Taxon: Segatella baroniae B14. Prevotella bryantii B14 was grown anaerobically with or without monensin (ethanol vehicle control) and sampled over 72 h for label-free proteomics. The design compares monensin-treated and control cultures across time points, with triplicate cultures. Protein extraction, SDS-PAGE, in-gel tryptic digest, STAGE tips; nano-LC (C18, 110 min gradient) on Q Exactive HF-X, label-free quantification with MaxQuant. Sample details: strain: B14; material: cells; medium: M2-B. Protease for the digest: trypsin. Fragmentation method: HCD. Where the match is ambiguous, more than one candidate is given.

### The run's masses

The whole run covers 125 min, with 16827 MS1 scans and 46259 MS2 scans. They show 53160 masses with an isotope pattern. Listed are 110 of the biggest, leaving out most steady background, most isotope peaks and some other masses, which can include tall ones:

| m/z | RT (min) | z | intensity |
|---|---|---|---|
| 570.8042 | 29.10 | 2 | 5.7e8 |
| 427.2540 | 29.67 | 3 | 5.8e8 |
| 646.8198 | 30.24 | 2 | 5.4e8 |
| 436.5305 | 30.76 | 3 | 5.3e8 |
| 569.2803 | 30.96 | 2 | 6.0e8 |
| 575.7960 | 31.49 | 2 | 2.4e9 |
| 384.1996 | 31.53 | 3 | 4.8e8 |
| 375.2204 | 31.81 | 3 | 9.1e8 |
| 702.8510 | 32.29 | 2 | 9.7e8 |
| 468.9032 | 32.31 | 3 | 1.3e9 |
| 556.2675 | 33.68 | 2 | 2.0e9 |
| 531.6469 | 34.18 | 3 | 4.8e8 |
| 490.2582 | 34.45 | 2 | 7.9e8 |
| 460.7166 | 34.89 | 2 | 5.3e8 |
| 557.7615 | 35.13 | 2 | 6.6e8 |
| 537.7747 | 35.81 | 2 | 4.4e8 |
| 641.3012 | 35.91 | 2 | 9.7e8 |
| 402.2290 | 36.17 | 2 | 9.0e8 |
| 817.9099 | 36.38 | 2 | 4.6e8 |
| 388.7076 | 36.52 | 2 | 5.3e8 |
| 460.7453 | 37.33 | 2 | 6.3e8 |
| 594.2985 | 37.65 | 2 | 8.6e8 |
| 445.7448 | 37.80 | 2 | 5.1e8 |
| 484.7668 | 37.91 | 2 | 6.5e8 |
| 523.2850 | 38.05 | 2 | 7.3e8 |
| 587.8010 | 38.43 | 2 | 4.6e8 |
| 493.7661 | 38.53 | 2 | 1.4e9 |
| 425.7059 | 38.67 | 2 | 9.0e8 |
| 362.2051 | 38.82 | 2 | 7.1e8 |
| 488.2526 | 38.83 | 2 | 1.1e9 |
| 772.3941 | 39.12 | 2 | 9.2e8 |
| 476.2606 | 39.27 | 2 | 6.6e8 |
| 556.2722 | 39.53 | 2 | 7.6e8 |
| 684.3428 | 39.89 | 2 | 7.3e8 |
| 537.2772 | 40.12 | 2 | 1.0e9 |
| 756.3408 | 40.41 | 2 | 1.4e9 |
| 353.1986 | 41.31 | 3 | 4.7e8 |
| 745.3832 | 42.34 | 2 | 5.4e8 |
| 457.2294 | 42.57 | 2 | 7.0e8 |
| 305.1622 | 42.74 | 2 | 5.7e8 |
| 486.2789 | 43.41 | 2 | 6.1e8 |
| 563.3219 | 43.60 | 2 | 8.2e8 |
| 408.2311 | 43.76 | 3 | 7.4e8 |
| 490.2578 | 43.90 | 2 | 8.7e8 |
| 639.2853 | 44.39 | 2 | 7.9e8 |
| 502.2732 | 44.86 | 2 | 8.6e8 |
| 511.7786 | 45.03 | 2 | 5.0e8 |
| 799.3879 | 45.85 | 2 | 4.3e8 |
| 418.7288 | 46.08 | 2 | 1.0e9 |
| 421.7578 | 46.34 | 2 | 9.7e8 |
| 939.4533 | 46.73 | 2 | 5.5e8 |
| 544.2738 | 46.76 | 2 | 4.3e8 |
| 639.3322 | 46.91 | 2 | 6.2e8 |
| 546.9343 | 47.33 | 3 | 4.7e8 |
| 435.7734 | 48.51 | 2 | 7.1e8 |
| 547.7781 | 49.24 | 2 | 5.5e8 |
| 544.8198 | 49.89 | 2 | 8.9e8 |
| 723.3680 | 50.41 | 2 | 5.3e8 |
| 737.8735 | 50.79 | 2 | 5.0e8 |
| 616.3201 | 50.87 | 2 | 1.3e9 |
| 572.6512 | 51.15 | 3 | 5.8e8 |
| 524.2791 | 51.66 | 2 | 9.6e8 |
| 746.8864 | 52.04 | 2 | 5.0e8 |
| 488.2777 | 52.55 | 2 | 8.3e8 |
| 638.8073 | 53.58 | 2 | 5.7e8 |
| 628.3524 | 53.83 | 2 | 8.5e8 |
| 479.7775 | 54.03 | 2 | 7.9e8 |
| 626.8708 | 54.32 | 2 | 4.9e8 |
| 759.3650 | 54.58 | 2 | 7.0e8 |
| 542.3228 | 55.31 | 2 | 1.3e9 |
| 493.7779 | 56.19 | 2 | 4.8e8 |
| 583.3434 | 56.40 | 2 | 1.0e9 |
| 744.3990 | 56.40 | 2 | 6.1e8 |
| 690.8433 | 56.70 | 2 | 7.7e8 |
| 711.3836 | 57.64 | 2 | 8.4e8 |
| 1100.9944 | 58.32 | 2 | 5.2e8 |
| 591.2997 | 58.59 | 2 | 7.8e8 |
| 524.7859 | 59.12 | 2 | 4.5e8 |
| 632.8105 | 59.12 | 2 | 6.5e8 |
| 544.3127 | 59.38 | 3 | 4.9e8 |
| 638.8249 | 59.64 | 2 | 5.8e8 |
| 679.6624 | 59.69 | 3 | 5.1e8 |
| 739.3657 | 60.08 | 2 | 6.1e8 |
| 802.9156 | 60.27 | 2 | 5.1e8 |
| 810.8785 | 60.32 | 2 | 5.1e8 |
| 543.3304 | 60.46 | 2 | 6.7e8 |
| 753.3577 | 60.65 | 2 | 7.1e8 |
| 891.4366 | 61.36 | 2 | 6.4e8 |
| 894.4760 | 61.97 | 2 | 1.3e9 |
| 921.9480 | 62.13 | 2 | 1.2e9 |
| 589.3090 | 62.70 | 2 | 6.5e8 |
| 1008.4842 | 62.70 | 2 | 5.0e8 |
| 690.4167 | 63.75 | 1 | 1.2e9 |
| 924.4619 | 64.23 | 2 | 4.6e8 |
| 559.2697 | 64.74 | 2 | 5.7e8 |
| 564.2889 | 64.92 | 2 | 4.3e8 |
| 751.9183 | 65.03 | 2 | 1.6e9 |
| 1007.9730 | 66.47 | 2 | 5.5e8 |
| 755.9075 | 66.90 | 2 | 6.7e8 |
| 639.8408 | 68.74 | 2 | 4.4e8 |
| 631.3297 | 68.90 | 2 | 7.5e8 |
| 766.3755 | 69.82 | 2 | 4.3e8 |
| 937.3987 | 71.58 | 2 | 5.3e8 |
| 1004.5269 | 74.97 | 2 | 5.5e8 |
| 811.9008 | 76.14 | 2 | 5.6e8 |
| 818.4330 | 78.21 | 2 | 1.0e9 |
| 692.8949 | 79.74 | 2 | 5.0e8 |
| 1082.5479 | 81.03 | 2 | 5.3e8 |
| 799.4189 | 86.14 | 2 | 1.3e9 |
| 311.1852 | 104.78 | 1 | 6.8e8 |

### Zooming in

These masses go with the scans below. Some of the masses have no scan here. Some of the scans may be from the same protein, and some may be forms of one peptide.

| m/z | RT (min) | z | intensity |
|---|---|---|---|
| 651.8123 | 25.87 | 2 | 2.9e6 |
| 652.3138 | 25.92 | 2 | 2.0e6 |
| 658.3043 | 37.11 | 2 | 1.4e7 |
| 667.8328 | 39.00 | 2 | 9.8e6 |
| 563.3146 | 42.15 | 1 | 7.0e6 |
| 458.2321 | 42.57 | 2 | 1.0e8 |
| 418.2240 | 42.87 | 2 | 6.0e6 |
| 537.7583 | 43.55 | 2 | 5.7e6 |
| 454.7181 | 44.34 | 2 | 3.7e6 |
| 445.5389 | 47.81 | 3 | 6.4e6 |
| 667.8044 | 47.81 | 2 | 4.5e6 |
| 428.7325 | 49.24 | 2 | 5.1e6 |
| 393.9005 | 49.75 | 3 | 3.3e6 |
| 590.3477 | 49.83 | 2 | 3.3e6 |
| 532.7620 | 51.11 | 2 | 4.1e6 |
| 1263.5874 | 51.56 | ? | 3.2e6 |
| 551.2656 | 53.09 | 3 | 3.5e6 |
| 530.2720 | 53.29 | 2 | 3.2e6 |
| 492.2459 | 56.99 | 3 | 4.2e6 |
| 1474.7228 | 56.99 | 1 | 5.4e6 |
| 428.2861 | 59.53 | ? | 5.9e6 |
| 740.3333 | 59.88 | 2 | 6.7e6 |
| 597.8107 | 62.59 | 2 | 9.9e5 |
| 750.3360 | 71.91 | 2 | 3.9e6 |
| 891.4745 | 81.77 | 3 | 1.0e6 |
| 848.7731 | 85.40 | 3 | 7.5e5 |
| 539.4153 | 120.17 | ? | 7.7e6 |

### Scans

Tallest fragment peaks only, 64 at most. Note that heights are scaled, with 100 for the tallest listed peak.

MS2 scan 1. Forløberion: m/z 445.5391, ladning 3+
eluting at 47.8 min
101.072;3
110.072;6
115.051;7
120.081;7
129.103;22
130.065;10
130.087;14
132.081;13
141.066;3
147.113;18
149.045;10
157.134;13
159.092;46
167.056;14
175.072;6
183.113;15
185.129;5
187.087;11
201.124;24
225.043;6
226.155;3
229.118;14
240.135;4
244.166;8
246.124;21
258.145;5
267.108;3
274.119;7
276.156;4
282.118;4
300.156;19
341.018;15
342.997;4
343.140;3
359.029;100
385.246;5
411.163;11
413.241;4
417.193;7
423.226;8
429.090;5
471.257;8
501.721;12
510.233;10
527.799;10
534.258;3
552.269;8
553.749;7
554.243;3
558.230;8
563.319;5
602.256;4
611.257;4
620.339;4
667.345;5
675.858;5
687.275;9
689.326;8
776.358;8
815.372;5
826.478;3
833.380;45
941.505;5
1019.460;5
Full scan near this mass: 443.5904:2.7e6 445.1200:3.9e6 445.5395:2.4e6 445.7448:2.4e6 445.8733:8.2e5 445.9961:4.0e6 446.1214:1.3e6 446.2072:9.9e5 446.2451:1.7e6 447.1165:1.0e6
Fragment assignments: y1+ +K (147.113) | y2+ +E (276.156) | y3+ +F (423.226) | y4+ +E (552.269) | y5+ +H (689.326) | y6+ +S (776.358) | y7+ +G (833.380) | y7++ (417.193) | y8+ +W (1019.460) | y8++ (510.233) | y9++ +S (553.749) | y10++ +D (611.257) | b2+ +LD (229.118) | y1-H2O+ (129.103) | y1-NH3+ (130.087) | y2-H2O+ (258.145) | y4-H2O+ (534.258) | y7-H2O+ (815.372) | y8-NH3++ (501.721) | y10-H2O++ (602.256) | a2+ (201.124) | int. GSH (282.118) | int. GSHE (411.163) | immonium H (110.072) | immonium F (120.081) | immonium W (159.092)
Likeliest peptide: LDSWGSHEFEK 0.99

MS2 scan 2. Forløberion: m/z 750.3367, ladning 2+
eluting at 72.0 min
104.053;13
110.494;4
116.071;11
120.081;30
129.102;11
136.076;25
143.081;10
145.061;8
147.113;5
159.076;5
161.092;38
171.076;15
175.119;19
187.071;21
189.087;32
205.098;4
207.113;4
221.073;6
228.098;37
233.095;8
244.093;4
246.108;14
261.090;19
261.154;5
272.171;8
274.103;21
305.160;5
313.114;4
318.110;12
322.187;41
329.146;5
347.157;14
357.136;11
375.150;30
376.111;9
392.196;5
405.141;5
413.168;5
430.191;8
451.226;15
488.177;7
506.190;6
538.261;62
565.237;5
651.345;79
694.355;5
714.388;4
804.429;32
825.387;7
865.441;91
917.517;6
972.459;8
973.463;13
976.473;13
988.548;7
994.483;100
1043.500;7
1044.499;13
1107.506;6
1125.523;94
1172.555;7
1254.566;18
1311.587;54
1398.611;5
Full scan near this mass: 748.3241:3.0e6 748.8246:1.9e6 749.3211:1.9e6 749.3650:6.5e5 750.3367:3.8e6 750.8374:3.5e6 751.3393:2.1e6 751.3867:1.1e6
Fragment assignments: y1+ +R (175.119) | y2+ +F (322.187) | y3+ +E (451.226) | y4+ +S (538.261) | y5+ +L (651.345) | y7+ +DV (865.441) | y8+ +E (994.483) | y9+ +M (1125.523) | y10+ +E (1254.566) | y11+ +G (1311.587) | y12+ +S (1398.611) | b2+ +TS (189.087) | b3+ +G (246.108) | b4+ +E (375.150) | b5+ +M (506.190) | y2-NH3+ (305.160) | y8-H2O+ (976.473) | y9-H2O+ (1107.506) | b2-H2O+ (171.076) | b3-H2O+ (228.098) | b4-H2O+ (357.136) | b5-H2O+ (488.177) | a2+ (161.092) | a4+ (347.157) | int. SG (145.061) | int. GE-CO (159.076) | int. GE (187.071) | int. EM-CO (233.095) | int. EM (261.090) | int. SGE (274.103) | int. GEM (318.110) | int. SGEM (405.141) | immonium M (104.053) | immonium F (120.081)
Likeliest peptide: TSGEMEDVLSEFR 0.99

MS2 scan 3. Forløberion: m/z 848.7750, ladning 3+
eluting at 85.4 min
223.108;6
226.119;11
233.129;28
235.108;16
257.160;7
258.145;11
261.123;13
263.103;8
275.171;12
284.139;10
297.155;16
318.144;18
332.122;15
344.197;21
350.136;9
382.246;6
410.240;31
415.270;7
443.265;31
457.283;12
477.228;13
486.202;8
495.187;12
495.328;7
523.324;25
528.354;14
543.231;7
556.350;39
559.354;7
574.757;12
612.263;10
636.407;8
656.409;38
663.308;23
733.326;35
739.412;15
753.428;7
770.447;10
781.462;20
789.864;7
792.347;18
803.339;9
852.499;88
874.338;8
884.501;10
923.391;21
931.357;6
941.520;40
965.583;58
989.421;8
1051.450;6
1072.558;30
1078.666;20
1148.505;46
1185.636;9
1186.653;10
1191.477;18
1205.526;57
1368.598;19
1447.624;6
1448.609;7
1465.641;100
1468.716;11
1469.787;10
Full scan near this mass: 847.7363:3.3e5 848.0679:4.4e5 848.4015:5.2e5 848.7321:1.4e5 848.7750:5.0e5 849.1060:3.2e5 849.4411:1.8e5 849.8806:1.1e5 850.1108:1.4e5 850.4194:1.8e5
Fragment assignments: y2+ +QK (275.171) | y4+ +SD (477.228) | y5+ +W (663.308) | y6+ +E (792.347) | y7+ +M (923.391) | y8+ +Q (1051.450) | y9+ +P (1148.505) | y9++ (574.757) | y10+ +G (1205.526) | y11+ +Y (1368.598) | y12+ +P (1465.641) | y12++ (733.326) | y13++ +L (789.864) | b4+ (457.283) | b5+ +V (556.350) | b8+ +PAG (781.462) | b9+ +A (852.499) | b10+ +I (965.583) | b11+ +L (1078.666) | y2-H2O+ (257.160) | y2-NH3+ (258.145) | y12-H2O+ (1447.624) | y12-NH3+ (1448.609) | a5+ (528.354) | int. PQ (226.119) | int. PY-CO (233.129) | int. PY (261.123) | int. PAGA (297.155) | int. PYG (318.144) | int. PVF (344.197) | int. PAGAI (410.240) | int. PVFV (443.265) | int. PQME (486.202) | int. PAGAIL (523.324)
Likeliest peptide: IPVFVPAGAILPYGPQMEWSDQK via the M+1 peak 0.99

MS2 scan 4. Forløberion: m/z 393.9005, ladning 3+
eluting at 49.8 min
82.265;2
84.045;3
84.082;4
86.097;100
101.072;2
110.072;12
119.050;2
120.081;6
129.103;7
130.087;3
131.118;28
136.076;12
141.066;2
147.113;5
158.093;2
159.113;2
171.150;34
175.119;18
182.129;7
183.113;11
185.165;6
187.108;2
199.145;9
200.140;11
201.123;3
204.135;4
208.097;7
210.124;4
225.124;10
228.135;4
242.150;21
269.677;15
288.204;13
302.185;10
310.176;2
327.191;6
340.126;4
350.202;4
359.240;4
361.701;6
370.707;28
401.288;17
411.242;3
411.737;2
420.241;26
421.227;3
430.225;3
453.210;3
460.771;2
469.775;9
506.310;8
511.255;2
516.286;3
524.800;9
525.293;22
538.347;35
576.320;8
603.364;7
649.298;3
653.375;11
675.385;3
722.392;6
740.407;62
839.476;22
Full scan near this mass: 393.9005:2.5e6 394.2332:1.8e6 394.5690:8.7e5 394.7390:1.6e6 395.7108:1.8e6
Fragment assignments: y1+ +R (175.119) | y2+ +I (288.204) | y3+ +I (401.288) | y4+ +H (538.347) | y4++ (269.677) | y5+ +D (653.375) | y5++ (327.191) | y6+ +S (740.407) | y6++ (370.707) | y7+ +V (839.476) | y7++ (420.241) | y8++ +V (469.775) | b2+ +LQ (242.150) | y1-NH3+ (158.093) | y6-H2O+ (722.392) | y6-H2O++ (361.701) | y8-H2O++ (460.771) | y9-H2O++ (524.800) | y9-NH3++ (525.293) | b2-NH3+ (225.124) | int. VS-CO (159.113) | int. VV-CO (171.150) | int. VS (187.108) | int. VV (199.145) | int. QV-CO (200.140) | int. QV (228.135) | int. SDH (340.126) | int. SDHI (453.210) | immonium Q-NH3 (84.045) | immonium L/I (86.097) | immonium Q (101.072) | immonium H (110.072)
Likeliest peptide: LQVVSDHIIR 0.99

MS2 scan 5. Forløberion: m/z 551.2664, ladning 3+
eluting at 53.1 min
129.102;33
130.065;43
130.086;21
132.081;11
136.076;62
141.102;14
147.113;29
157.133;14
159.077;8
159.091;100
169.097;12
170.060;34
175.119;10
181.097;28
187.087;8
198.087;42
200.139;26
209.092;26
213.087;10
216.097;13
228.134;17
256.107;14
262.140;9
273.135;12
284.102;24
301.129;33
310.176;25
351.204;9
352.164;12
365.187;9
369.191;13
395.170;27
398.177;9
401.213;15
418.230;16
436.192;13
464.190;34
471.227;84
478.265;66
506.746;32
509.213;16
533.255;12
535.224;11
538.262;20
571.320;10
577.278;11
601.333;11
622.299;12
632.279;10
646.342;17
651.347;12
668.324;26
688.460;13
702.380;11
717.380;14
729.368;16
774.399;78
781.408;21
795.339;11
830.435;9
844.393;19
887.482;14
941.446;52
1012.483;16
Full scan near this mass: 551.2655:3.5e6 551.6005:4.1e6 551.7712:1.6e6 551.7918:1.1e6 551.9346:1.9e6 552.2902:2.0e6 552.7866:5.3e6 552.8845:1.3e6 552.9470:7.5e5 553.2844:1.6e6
Fragment assignments: y1+ +K (147.113) | y2+ +Y (310.176) | y4+ +PA (478.265) | y6+ +NH (729.368) | y6++ (365.187) | y7+ +D (844.393) | y8+ +P (941.446) | y8++ (471.227) | y9+ +A (1012.483) | y9++ (506.746) | y1-H2O+ (129.102) | y1-NH3+ (130.086) | b2-H2O+ (209.092) | b3-H2O+ (395.170) | b4-H2O+ (509.213) | b5-H2O+ (622.299) | int. AP-CO (141.102) | int. AP (169.097) | int. NI-CO (200.139) | int. PD (213.087) | int. NI (228.134) | int. WN-CO (273.135) | int. WN (301.129) | int. PDNH (464.190) | int. PDNHPA (632.279) | immonium Y (136.076) | immonium W (159.091)
Likeliest peptide: EPWNIAPDNHPAYK 0.99

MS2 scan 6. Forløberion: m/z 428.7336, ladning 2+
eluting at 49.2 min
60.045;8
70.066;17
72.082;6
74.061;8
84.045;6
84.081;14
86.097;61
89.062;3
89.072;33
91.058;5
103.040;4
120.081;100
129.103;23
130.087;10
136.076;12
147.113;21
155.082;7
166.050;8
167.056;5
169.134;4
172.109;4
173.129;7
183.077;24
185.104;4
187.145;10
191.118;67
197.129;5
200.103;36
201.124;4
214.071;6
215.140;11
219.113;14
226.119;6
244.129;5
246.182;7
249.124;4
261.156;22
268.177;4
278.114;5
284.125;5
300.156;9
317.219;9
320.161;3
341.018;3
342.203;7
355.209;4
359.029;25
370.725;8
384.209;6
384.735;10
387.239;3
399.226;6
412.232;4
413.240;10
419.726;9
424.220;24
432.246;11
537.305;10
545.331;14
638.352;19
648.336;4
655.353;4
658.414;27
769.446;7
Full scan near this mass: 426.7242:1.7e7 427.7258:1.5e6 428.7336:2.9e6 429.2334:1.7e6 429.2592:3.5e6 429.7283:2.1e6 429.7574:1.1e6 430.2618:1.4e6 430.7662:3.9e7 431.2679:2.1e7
Fragment assignments: y1+ +K (147.113) | y2+ +N (261.156) | y3+ +Y (424.220) | y4+ +L (537.305) | y5+ +T (638.352) | b2+ +AF (219.113) | b3+ +T (320.161) | y1-H2O+ (129.103) | y1-NH3+ (130.087) | y2-NH3+ (244.129) | y6-H2O++ (384.209) | a2+ (191.118) | precursor-H2O++ (419.726) | int. TL-CO (187.145) | int. TL-H2O (197.129) | int. TL (215.140) | int. FT (249.124) | int. YN (278.114) | immonium T (74.061) | immonium K-NH3 (84.081) | immonium L/I (86.097) | immonium F (120.081) | immonium Y (136.076)
Likeliest peptide: AFTLYNK 0.99

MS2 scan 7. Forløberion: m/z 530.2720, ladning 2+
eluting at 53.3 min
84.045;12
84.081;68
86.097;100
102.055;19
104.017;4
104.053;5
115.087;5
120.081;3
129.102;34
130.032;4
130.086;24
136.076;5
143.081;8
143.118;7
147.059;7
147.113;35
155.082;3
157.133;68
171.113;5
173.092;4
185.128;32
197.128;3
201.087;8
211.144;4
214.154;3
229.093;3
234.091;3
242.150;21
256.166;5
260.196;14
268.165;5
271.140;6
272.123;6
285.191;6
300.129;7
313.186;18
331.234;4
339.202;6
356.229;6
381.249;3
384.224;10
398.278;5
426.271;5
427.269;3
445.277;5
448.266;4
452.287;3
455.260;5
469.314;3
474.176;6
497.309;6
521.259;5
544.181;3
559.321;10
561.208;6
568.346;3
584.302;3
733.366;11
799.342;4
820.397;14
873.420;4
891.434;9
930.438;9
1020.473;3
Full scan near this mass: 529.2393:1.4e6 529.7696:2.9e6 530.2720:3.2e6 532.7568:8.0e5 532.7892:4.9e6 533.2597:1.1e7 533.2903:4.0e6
Fragment assignments: y1+ +K (147.113) | y2+ +L (260.196) | y7+ (873.420) | y8+ +G (930.438) | b7+ (799.342) | y1-H2O+ (129.102) | y1-NH3+ (130.086) | precursor-NH3++ (521.259) | immonium K-NH3 (84.081) | immonium L/I (86.097) | immonium M (104.053) | immonium F (120.081) | immonium Y (136.076)
Likeliest peptide: KGDFYGMLK via the M+1 peak 0.99

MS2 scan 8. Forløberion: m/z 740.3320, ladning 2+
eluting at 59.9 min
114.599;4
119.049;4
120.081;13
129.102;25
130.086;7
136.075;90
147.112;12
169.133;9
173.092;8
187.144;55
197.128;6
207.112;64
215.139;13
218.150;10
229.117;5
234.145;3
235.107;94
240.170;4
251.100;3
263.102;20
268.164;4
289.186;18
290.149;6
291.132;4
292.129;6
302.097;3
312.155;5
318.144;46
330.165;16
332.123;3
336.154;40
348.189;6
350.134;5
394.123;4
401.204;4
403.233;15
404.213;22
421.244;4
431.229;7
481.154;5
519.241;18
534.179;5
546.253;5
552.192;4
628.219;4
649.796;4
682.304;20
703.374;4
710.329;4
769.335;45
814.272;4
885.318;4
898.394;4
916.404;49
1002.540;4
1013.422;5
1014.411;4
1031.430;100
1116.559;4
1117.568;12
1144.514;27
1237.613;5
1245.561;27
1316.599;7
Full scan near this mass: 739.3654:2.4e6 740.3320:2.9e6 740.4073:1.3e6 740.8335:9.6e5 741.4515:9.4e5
Fragment assignments: y1+ +K (147.112) | y2+ +A (218.150) | y3+ +A (289.186) | y4+ +D (404.213) | y5+ +D (519.241) | y6+ +Y (682.304) | y7+ +S (769.335) | y8+ +F (916.404) | y9+ +D (1031.430) | y10+ +I (1144.514) | y11+ +T (1245.561) | y12+ +A (1316.599) | b2+ +YA (235.107) | b3+ +T (336.154) | y1-H2O+ (129.102) | y1-NH3+ (130.086) | y8-H2O+ (898.394) | y9-H2O+ (1013.422) | y9-NH3+ (1014.411) | y12-H2O++ (649.796) | b3-H2O+ (318.144) | b4-H2O+ (431.229) | b5-H2O+ (546.253) | a2+ (207.112) | int. AT (173.092) | int. TI-CO (187.144) | int. TI-H2O (197.128) | int. TI (215.139) | int. ID (229.117) | int. SY (251.100) | int. DF (263.102) | int. DDA (302.097) | int. TID-H2O (312.155) | int. TID (330.165) | int. DFS-H2O (332.123) | int. DFS (350.134) | int. YDD (394.123) | int. ATID (401.204) | int. SYDD (481.154) | immonium F (120.081) | immonium Y (136.075)
Likeliest peptide: YATIDFSYDDAAK 0.99

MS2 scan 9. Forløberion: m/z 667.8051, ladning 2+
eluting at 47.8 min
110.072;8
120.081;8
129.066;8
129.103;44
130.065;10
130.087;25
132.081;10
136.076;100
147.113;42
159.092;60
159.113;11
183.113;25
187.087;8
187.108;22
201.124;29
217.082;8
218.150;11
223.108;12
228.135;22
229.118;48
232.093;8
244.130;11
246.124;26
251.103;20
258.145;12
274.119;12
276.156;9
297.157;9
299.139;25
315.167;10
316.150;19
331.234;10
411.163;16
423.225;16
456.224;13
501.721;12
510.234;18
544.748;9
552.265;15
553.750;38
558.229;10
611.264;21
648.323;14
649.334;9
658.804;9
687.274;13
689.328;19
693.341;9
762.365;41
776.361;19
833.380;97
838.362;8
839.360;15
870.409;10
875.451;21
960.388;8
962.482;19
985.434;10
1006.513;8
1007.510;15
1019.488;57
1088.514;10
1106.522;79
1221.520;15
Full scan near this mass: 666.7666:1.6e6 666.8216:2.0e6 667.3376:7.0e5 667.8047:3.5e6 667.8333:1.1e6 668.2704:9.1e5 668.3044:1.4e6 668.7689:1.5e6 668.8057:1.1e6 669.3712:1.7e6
Same neutral mass as scan 1, at another charge and at about the same time. Shared peaks include that scan's y3+, y4+, y5+, y6+, y7+, y8++, y9++ and y10++.
Fragment assignments: y1+ +K (147.113) | y2+ +E (276.156) | y3+ +F (423.225) | y4+ +E (552.265) | y5+ +H (689.328) | y6+ +S (776.361) | y7+ +G (833.380) | y8++ +W (510.234) | y9++ +S (553.750) | y10+ +D (1221.520) | y10++ (611.264) | b2+ +LD (229.118) | b3+ +S (316.150) | y1-H2O+ (129.103) | y1-NH3+ (130.087) | y2-H2O+ (258.145) | y8-NH3++ (501.721) | y9-H2O++ (544.748) | a2+ (201.124) | precursor-H2O++ (658.804) | int. SW-CO (246.124) | int. SW (274.119) | int. GSHE (411.163) | immonium H (110.072) | immonium F (120.081) | immonium W (159.092)
Likeliest peptide: LDSWGSHEFEK 0.99

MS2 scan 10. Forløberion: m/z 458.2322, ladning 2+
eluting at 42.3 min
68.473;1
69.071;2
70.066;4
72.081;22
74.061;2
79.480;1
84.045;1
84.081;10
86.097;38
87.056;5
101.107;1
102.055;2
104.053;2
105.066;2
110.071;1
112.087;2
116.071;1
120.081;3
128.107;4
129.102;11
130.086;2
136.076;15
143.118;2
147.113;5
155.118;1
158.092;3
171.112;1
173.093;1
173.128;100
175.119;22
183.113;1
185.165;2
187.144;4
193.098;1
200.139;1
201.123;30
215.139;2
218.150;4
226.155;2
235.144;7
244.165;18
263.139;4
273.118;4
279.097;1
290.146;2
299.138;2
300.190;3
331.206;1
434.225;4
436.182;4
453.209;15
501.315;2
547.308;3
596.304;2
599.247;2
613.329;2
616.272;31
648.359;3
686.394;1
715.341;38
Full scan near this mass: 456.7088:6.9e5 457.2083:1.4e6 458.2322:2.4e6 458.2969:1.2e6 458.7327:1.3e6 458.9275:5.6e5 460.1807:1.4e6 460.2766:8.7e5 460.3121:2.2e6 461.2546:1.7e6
Fragment assignments: y1+ +R (175.119) | y2+ +D (290.146) | y3+ +Y (453.209) | y4+ +Y (616.272) | y5+ +V (715.341) | b2+ +SI (201.123) | b3+ +V (300.190) | y1-NH3+ (158.092) | y2-NH3+ (273.118) | y3-NH3+ (436.182) | y4-NH3+ (599.247) | b2-H2O+ (183.113) | a2+ (173.128) | int. VY-CO (235.144) | int. VY (263.139) | int. YD (279.097) | immonium V (72.081) | immonium L/I (86.097) | immonium R-NH3 (112.087) | immonium Y (136.076)
Likeliest peptide: SIVYYDR 0.99

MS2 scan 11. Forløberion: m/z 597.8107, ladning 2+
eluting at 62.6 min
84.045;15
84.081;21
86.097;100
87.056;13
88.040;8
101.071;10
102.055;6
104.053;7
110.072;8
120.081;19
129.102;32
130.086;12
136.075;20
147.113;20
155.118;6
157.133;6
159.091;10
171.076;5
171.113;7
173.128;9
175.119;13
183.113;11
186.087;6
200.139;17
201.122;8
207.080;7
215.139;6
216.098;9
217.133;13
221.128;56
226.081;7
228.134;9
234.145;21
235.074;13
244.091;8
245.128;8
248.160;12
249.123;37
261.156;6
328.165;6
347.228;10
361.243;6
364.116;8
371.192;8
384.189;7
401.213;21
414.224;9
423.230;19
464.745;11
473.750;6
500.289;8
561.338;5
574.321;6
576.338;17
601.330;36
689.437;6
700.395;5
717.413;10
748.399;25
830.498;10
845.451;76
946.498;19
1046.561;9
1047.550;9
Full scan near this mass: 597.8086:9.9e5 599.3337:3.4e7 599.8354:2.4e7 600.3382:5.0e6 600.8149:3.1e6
Fragment assignments: y1+ +R (175.119) | y3+ +PE (401.213) | y5+ +TV (601.330) | y6+ +F (748.399) | y7+ +P (845.451) | y7++ (423.230) | y8+ +T (946.498) | y8++ (473.750) | b2+ +TF (249.123) | y3-NH3+ (384.189) | y7-H2O++ (414.224) | y8-H2O++ (464.745) | a2+ (221.128) | immonium E-H2O (84.045) | immonium E (102.055) | immonium F (120.081)
Likeliest peptide: TFTPFTVPER 0.99

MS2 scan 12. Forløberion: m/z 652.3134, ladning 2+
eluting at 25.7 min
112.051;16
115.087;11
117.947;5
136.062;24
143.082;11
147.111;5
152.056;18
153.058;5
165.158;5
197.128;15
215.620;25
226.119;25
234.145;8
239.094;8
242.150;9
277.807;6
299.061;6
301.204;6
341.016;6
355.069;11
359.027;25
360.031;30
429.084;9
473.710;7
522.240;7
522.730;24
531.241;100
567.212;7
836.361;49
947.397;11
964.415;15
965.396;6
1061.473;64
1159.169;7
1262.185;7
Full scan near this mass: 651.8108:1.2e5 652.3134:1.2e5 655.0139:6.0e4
Fragment assignments: y1+ +K (147.111) | y2+ +S (234.145) | y7+ (836.361) | y8+ +Q (964.415) | y9+ +P (1061.473) | y9++ (531.241) | b2+ +AA (143.082) | b3+ +V (242.150) | y8-NH3+ (947.397) | y8-H2O++ (473.710) | y9-H2O++ (522.240) | y9-NH3++ (522.730) | a2+ (115.087) | int. VP (197.128) | int. PQ (226.119)
Likeliest peptide: AAVPQSEEEQSK via the M+1 peak 0.99

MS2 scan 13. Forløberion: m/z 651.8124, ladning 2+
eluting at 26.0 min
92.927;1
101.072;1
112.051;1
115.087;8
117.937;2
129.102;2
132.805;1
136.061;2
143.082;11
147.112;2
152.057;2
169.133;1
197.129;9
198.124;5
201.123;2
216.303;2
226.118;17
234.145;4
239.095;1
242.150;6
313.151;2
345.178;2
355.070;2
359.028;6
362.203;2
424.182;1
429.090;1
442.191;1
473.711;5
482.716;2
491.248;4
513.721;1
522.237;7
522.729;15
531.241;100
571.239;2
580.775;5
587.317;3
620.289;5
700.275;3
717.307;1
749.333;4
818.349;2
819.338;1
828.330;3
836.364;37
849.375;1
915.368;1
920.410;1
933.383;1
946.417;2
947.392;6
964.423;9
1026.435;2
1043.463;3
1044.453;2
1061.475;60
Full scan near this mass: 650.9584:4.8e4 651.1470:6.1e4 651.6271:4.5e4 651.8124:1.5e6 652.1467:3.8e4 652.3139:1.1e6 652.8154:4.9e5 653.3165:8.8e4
Fragment assignments: y1+ +K (147.112) | y2+ +S (234.145) | y3+ +Q (362.203) | y4+ +E (491.248) | y5+ +E (620.289) | y6+ +E (749.333) | y7+ +S (836.364) | y8+ +Q (964.423) | y8++ (482.716) | y9+ +P (1061.475) | y9++ (531.241) | y10++ +V (580.775) | b2+ +AA (143.082) | b3+ +V (242.150) | y1-H2O+ (129.102) | y3-NH3+ (345.178) | y7-H2O+ (818.349) | y7-NH3+ (819.338) | y8-H2O+ (946.417) | y8-NH3+ (947.392) | y8-H2O++ (473.711) | y9-H2O+ (1043.463) | y9-NH3+ (1044.453) | y9-H2O++ (522.237) | y9-NH3++ (522.729) | a2+ (115.087) | int. VP-CO (169.133) | int. VP (197.129) | int. PQ-CO (198.124) | int. PQ (226.118) | int. PQS (313.151) | int. PQSE (442.191) | int. PQSEE (571.239) | int. PQSEEE (700.275) | immonium Q (101.072)
Likeliest peptide: AAVPQSEEEQSK 0.99

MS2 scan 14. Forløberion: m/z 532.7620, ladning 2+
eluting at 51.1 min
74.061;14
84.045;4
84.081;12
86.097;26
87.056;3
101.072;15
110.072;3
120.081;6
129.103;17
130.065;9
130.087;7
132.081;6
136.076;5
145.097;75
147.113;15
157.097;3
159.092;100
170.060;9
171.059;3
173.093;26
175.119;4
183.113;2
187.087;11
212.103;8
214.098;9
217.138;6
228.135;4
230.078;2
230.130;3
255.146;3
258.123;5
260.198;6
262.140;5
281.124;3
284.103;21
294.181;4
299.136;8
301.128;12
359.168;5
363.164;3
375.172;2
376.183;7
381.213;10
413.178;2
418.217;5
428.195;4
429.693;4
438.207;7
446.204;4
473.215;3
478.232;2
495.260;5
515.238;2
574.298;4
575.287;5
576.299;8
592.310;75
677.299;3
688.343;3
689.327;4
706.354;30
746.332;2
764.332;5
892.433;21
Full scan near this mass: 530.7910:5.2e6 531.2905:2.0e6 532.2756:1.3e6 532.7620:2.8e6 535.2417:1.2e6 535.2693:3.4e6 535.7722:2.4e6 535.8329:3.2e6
Fragment assignments: y1+ +K (147.113) | y2+ +F (294.181) | y3+ +S (381.213) | y4+ +N (495.260) | y5+ +P (592.310) | y6+ +N (706.354) | y7+ +W (892.433) | b2+ +TA (173.093) | b3+ +W (359.168) | b4+ +N (473.215) | y1-H2O+ (129.103) | y1-NH3+ (130.087) | y4-NH3+ (478.232) | y5-H2O+ (574.298) | y5-NH3+ (575.287) | y6-H2O+ (688.343) | y6-NH3+ (689.327) | y7-NH3++ (438.207) | a1+ (74.061) | a2+ (145.097) | int. NP (212.103) | int. AW-CO (230.130) | int. AW (258.123) | int. PNS-H2O (281.124) | int. PNS (299.136) | int. WN (301.128) | int. NPNS (413.178) | int. PNSF (446.204) | immonium K-NH3 (84.081) | immonium N (87.056) | immonium F (120.081) | immonium W (159.092)
Likeliest peptide: TAWNPNSFK 0.99

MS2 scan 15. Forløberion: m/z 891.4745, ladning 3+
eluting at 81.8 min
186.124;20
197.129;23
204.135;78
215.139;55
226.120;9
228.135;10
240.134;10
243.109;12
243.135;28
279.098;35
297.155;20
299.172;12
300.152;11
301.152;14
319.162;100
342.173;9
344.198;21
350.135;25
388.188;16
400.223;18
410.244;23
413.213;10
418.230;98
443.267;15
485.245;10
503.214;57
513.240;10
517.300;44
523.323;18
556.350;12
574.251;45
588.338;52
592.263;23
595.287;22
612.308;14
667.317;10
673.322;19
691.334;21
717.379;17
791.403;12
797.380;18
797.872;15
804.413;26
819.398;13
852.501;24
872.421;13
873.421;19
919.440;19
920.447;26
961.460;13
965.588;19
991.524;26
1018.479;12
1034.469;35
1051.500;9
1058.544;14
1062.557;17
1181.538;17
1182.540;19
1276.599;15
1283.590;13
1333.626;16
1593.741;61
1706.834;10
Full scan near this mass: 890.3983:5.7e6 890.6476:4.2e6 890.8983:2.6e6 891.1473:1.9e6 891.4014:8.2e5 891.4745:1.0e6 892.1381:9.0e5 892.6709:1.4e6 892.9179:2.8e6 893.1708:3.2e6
Fragment assignments: y6+ (791.403) | y7+ +E (920.447) | y8+ +M (1051.500) | y10+ +PQ (1276.599) | y11+ +G (1333.626) | y11++ (667.317) | y13+ +PY (1593.741) | y13++ (797.380) | y14+ +L (1706.834) | y19++ (1058.544) | b5+ (556.350) | b9+ (852.501) | b10+ +I (965.588) | y8-NH3+ (1034.469)
Likeliest peptide: IPVFVPAGAILPYGPQMEWSDQKK via the M+1 peak 0.90

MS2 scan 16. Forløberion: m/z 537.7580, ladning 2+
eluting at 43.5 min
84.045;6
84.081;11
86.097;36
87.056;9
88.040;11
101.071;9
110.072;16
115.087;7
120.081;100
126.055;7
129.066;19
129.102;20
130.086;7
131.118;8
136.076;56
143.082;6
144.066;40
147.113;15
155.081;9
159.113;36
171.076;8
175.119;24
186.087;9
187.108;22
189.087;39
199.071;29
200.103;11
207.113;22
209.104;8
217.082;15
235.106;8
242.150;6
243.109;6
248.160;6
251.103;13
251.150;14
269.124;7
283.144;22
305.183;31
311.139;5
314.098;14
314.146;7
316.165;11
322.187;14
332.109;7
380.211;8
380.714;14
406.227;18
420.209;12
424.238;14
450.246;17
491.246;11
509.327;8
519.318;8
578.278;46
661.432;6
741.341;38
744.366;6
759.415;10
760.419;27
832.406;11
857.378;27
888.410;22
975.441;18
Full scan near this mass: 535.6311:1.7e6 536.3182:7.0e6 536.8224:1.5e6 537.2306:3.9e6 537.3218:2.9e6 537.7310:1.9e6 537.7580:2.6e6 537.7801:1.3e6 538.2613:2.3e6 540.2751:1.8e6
Fragment assignments: y1+ +K (147.113) | y2+ +T (248.160) | y3+ +G (305.183) | y4+ +D (420.209) | y5+ +A (491.246) | y6+ +S (578.278) | y7+ +Y (741.341) | y8+ +F (888.410) | y9+ +S (975.441) | b2+ +VS (187.108) | y1-H2O+ (129.102) | y1-NH3+ (130.086) | b3-H2O+ (316.165) | a2+ (159.113) | immonium K-NH3 (84.081) | immonium D (88.040) | immonium F (120.081) | immonium Y (136.076)
Likeliest peptide: VSFYSADGTK 0.99

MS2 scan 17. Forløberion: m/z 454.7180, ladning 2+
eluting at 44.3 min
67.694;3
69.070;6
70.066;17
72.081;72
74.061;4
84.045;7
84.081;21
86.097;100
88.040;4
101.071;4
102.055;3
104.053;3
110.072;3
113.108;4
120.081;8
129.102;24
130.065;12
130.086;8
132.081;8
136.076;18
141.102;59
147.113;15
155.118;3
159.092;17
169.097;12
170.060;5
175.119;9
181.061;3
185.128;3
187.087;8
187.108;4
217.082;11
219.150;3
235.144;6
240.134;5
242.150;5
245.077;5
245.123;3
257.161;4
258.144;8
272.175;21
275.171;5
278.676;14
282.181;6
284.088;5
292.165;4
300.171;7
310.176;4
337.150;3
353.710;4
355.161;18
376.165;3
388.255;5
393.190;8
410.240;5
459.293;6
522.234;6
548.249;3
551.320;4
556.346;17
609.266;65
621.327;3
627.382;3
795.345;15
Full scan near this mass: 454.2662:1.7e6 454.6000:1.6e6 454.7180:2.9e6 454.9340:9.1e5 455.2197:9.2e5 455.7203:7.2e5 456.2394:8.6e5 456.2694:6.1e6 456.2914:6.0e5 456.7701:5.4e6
Fragment assignments: y1+ +R (175.119) | y3+ +MS (393.190) | y4+ +E (522.234) | y5+ +S (609.266) | y6+ +W (795.345) | b2+ +IW (300.171) | y2-NH3+ (245.123) | y3-NH3+ (376.165) | a2+ (272.175) | immonium E-H2O (84.045) | immonium L/I (86.097) | immonium E (102.055) | immonium M (104.053) | immonium W (159.092)
Likeliest peptide: IWSEMSR 0.99
Probable second peptide in the scan: VYKETIAPALQK/3 at m/z 454.27, with y1+ (147.113) | y2+ (275.171) | y3+ (388.255) | y4+ (459.293) | y5+ (556.346) | b5+ (621.327) | y6+ (627.382)

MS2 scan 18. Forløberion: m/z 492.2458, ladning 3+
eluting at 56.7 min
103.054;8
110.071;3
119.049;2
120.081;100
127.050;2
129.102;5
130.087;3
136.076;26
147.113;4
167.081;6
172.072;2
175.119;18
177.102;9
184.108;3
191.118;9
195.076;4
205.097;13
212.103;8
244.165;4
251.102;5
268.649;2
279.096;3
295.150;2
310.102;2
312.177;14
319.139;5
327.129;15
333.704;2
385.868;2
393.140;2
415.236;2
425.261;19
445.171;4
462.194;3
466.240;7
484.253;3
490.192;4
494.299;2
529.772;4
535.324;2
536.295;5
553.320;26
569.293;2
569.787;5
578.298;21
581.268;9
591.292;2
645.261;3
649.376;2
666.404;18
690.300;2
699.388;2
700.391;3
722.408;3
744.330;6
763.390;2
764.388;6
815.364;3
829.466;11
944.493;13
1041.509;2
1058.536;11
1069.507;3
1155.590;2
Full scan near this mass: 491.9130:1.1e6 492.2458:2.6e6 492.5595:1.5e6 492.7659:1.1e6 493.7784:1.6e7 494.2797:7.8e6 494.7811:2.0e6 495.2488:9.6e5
Fragment assignments: y1+ +R (175.119) | y2+ +H (312.177) | y3+ +L (425.261) | y4+ +Q (553.320) | y5+ +L (666.404) | y5++ (333.704) | y6+ +Y (829.466) | y6++ (415.236) | y7+ +D (944.493) | y8+ +N (1058.536) | y8++ (529.772) | y9+ +P (1155.590) | y9++ (578.298) | y9+++ (385.868) | b2+ +FG (205.097) | b3+ +N (319.139) | b6+ +PND (645.261) | y2-NH3+ (295.150) | y4-NH3+ (536.295) | y4-NH3++ (268.649) | y5-NH3+ (649.376) | y8-NH3+ (1041.509) | y9-H2O++ (569.293) | y9-NH3++ (569.787) | a2+ (177.102) | int. GN (172.072) | int. NP-CO (184.108) | int. NP (212.103) | int. DY-CO (251.102) | int. DY (279.096) | int. PND (327.129) | int. NDY (393.140) | int. PNDY (490.192) | immonium H (110.071) | immonium F (120.081) | immonium Y (136.076)
Likeliest peptide: FGNPNDYLQLHR via the M+1 peak 0.99

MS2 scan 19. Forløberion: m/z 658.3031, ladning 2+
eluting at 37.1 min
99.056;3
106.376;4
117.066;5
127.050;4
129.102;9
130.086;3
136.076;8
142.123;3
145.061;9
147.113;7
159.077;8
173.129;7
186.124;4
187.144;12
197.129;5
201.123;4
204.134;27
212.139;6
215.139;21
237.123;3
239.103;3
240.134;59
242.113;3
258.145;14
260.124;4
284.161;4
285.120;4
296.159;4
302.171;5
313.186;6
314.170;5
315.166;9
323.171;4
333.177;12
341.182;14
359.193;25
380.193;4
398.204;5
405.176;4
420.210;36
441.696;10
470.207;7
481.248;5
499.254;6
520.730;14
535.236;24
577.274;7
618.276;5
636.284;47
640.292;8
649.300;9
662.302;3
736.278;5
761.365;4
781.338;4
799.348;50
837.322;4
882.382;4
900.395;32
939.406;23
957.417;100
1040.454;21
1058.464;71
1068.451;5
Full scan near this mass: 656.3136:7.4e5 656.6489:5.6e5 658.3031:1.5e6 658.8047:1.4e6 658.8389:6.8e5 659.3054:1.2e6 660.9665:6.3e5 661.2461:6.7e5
Fragment assignments: y1+ +K (147.113) | y2+ +G (204.134) | y3+ +E (333.177) | y4+ +S (420.210) | y5+ +D (535.236) | y6+ +T (636.284) | y7+ +Y (799.348) | y8+ +T (900.395) | y9+ +G (957.417) | y10+ +T (1058.464) | b2+ +GS (145.061) | b3+ +L (258.145) | b4+ +T (359.193) | y1-H2O+ (129.102) | y1-NH3+ (130.086) | y2-H2O+ (186.124) | y3-H2O+ (315.166) | y6-H2O+ (618.276) | y7-H2O+ (781.338) | y8-H2O+ (882.382) | y8-H2O++ (441.696) | y9-H2O+ (939.406) | y9-H2O++ (470.207) | y10-H2O+ (1040.454) | y10-H2O++ (520.730) | y11-H2O++ (577.274) | b2-H2O+ (127.050) | b3-H2O+ (240.134) | b4-H2O+ (341.182) | b5-H2O+ (398.204) | b6-H2O+ (499.254) | a2+ (117.066) | precursor-H2O++ (649.300) | int. TG (159.077) | int. SL-CO (173.129) | int. LT-CO (187.144) | int. LT-H2O (197.129) | int. SL (201.123) | int. LT (215.139) | int. TGT-H2O (242.113) | int. TGT (260.124) | int. SLT-H2O (284.161) | int. SLT (302.171) | immonium Y (136.076)
Likeliest peptide: GSLTGTYTDSEGK 0.99

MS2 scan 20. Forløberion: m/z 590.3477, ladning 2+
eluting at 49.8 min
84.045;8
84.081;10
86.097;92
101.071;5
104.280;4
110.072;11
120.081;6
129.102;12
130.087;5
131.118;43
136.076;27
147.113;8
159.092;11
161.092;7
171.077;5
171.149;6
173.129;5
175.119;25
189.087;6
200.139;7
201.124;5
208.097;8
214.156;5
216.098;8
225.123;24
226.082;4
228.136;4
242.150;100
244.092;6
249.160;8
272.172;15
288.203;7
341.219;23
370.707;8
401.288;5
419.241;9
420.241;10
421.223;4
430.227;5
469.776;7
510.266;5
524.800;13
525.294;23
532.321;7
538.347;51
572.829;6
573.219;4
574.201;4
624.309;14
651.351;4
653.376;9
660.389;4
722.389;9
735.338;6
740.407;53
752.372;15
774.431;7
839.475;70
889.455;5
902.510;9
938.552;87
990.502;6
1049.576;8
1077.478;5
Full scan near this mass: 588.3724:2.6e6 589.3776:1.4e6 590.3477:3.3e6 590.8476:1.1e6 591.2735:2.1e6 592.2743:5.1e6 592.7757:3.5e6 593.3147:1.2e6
The same neutral mass as scan 4, in a different charge state and at about the same time. The peaks in common include scan 4's y3+, y4+, y5+, y6+, y6++, y7+, y7++ and y8++.
Fragment assignments: y1+ +R (175.119) | y2+ +I (288.203) | y3+ +I (401.288) | y4+ +H (538.347) | y5+ +D (653.376) | y6+ +S (740.407) | y6++ (370.707) | y7+ +V (839.475) | y7++ (420.241) | y8+ +V (938.552) | y8++ (469.776) | b2+ +LQ (242.150) | b3+ +V (341.219) | y9-NH3+ (1049.576) | y9-H2O++ (524.800) | y9-NH3++ (525.294) | b2-NH3+ (225.123) | a2+ (214.156) | int. QV-CO (200.139) | int. QV (228.136) | immonium Q-NH3 (84.045) | immonium L/I (86.097) | immonium Q (101.071) | immonium H (110.072)
Likeliest peptide: LQVVSDHIIR 0.99
Probable second peptide in the scan: TSTDNQLFPR/2 at m/z 589.80, with b2+ (189.087) | y2+ (272.172) | y3+ (419.241) | y5+ (660.389) | y6+ (774.431) | y7+ (889.455) | y8+ (990.502)

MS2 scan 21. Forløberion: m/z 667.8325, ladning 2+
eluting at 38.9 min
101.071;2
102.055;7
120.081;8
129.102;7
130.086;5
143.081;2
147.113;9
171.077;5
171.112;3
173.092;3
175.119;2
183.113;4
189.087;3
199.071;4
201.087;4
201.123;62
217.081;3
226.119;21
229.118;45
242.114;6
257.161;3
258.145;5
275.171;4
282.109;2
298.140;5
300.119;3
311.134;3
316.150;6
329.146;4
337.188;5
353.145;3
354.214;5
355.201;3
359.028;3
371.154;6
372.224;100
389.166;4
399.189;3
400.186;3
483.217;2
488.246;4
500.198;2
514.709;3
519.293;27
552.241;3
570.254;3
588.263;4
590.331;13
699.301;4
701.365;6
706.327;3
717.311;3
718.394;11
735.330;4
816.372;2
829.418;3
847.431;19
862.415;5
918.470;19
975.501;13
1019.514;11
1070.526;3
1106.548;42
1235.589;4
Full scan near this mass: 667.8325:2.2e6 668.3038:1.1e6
Fragment assignments: y1+ +K (147.113) | y2+ +Q (275.171) | y3+ +P (372.224) | y4+ +F (519.293) | y5+ +A (590.331) | y6+ +Q (718.394) | y7+ +E (847.431) | y8+ +A (918.470) | y9+ +T (1019.514) | y10+ +S (1106.548) | y11+ +E (1235.589) | b2+ +VE (229.118) | b3+ +S (316.150) | b8+ (816.372) | y1-H2O+ (129.102) | y1-NH3+ (130.086) | y2-H2O+ (257.161) | y2-NH3+ (258.145) | y3-H2O+ (354.214) | y3-NH3+ (355.201) | y6-NH3+ (701.365) | y7-H2O+ (829.418) | b3-H2O+ (298.140) | b4-H2O+ (399.189) | a2+ (201.123) | int. ST-H2O (171.077) | int. TA (173.092) | int. ST (189.087) | int. ES-H2O (199.071) | int. AE (201.087) | int. ES (217.081) | int. PQ (226.119) | int. AEQ-H2O (311.134) | int. AEQ (329.146) | int. ESTA (389.166) | int. AEQA (400.186) | immonium Q (101.071) | immonium E (102.055) | immonium F (120.081)
Likeliest peptide: VESTAEQAFPQK 0.99

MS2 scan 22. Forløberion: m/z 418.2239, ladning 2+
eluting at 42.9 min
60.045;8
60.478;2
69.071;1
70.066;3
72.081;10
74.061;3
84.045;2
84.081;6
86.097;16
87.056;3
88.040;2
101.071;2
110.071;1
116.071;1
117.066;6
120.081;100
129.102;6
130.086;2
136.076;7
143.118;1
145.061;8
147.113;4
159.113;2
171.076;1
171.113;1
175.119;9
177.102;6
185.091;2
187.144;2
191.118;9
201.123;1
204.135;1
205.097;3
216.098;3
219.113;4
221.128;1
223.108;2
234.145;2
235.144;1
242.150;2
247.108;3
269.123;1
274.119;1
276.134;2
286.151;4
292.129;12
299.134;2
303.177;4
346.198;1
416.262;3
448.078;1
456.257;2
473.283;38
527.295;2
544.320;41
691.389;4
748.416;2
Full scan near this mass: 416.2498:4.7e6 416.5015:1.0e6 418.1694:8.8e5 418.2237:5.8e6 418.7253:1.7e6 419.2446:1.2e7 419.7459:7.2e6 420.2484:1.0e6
Fragment assignments: y1+ +R (175.119) | y2+ +Q (303.177) | y3+ +L (416.262) | y4+ +G (473.283) | y5+ +A (544.320) | y6+ +F (691.389) | y6++ (346.198) | y7+ +G (748.416) | b2+ +SG (145.061) | b3+ +F (292.129) | y2-NH3+ (286.151) | y4-NH3+ (456.257) | y5-NH3+ (527.295) | b3-H2O+ (274.119) | a1+ (60.045) | a2+ (117.066) | int. GL-CO (143.118) | int. GL (171.113) | int. GF-CO (177.102) | int. FA-CO (191.118) | int. GF (205.097) | int. FA (219.113) | int. LQ (242.150) | int. GFA (276.134) | immonium Q-NH3 (84.045) | immonium L/I (86.097) | immonium Q (101.071) | immonium F (120.081)
Likeliest peptide: SGFAGLQR 0.99

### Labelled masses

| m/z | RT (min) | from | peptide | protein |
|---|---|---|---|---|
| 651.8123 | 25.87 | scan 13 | AAVPQSEEEQSK | Alpha-xylosidase (D8DW61) |
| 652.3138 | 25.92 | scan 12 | AAVPQSEEEQSK via the M+1 peak | Alpha-xylosidase (D8DW61) |
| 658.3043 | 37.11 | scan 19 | GSLTGTYTDSEGK | Alpha-xylosidase (D8DW61) |
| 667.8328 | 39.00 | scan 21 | VESTAEQAFPQK | Alpha-xylosidase (D8DW61) |
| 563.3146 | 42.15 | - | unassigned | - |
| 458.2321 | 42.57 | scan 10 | SIVYYDR | Alpha-xylosidase (D8DW61) |
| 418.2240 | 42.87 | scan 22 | SGFAGLQR | Alpha-xylosidase (D8DW61) |
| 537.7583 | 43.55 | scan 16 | VSFYSADGTK | Alpha-xylosidase (D8DW61) |
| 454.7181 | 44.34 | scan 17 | IWSEMSR | Alpha-xylosidase (D8DW61) |
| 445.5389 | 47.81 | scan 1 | LDSWGSHEFEK | Alpha-xylosidase (D8DW61) |
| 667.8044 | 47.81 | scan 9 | LDSWGSHEFEK | Alpha-xylosidase (D8DW61) |
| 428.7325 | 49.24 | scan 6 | AFTLYNK | Alpha-xylosidase (D8DW61) |
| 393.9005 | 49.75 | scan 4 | LQVVSDHIIR | Alpha-xylosidase (D8DW61) |
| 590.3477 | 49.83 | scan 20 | LQVVSDHIIR | Alpha-xylosidase (D8DW61) |
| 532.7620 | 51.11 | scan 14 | TAWNPNSFK | Alpha-xylosidase (D8DW61) |
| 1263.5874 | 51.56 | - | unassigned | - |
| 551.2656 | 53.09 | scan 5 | EPWNIAPDNHPAYK | Alpha-xylosidase (D8DW61) |
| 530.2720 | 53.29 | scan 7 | KGDFYGMLK via the M+1 peak | Alpha-xylosidase (D8DW61) |
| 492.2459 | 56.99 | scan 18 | FGNPNDYLQLHR via the M+1 peak | Alpha-xylosidase (D8DW61) |
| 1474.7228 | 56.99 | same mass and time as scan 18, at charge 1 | FGNPNDYLQLHR via the M+1 peak | Alpha-xylosidase (D8DW61) |
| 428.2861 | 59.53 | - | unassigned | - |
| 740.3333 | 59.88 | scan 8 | YATIDFSYDDAAK | Alpha-xylosidase (D8DW61) |
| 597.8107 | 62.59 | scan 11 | TFTPFTVPER | Alpha-xylosidase (D8DW61) |
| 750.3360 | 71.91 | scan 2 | TSGEMEDVLSEFR | Alpha-xylosidase (D8DW61) |
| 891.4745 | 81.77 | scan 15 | IPVFVPAGAILPYGPQMEWSDQKK via the M+1 peak | Alpha-xylosidase (D8DW61) |
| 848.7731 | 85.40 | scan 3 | IPVFVPAGAILPYGPQMEWSDQK via the M+1 peak | Alpha-xylosidase (D8DW61) |
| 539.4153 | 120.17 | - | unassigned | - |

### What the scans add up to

- Scans 1, 2, 3, 4, 5, 6, 7, 8, 9, 10, 11, 12, 13, 14, 15, 16, 17, 18, 19, 20, 21 and 22: 19 peptides of Alpha-xylosidase (PBR_1772, D8DW61, Segatella baroniae). These scans cover residues 35-56, 97-106, 118-127, 206-224, 229-241, 312-320, 350-361, 364-370, 415-427, 445-455, 613-620, 715-735, 832-855, 888-900 and 908-916 of its 954 residues.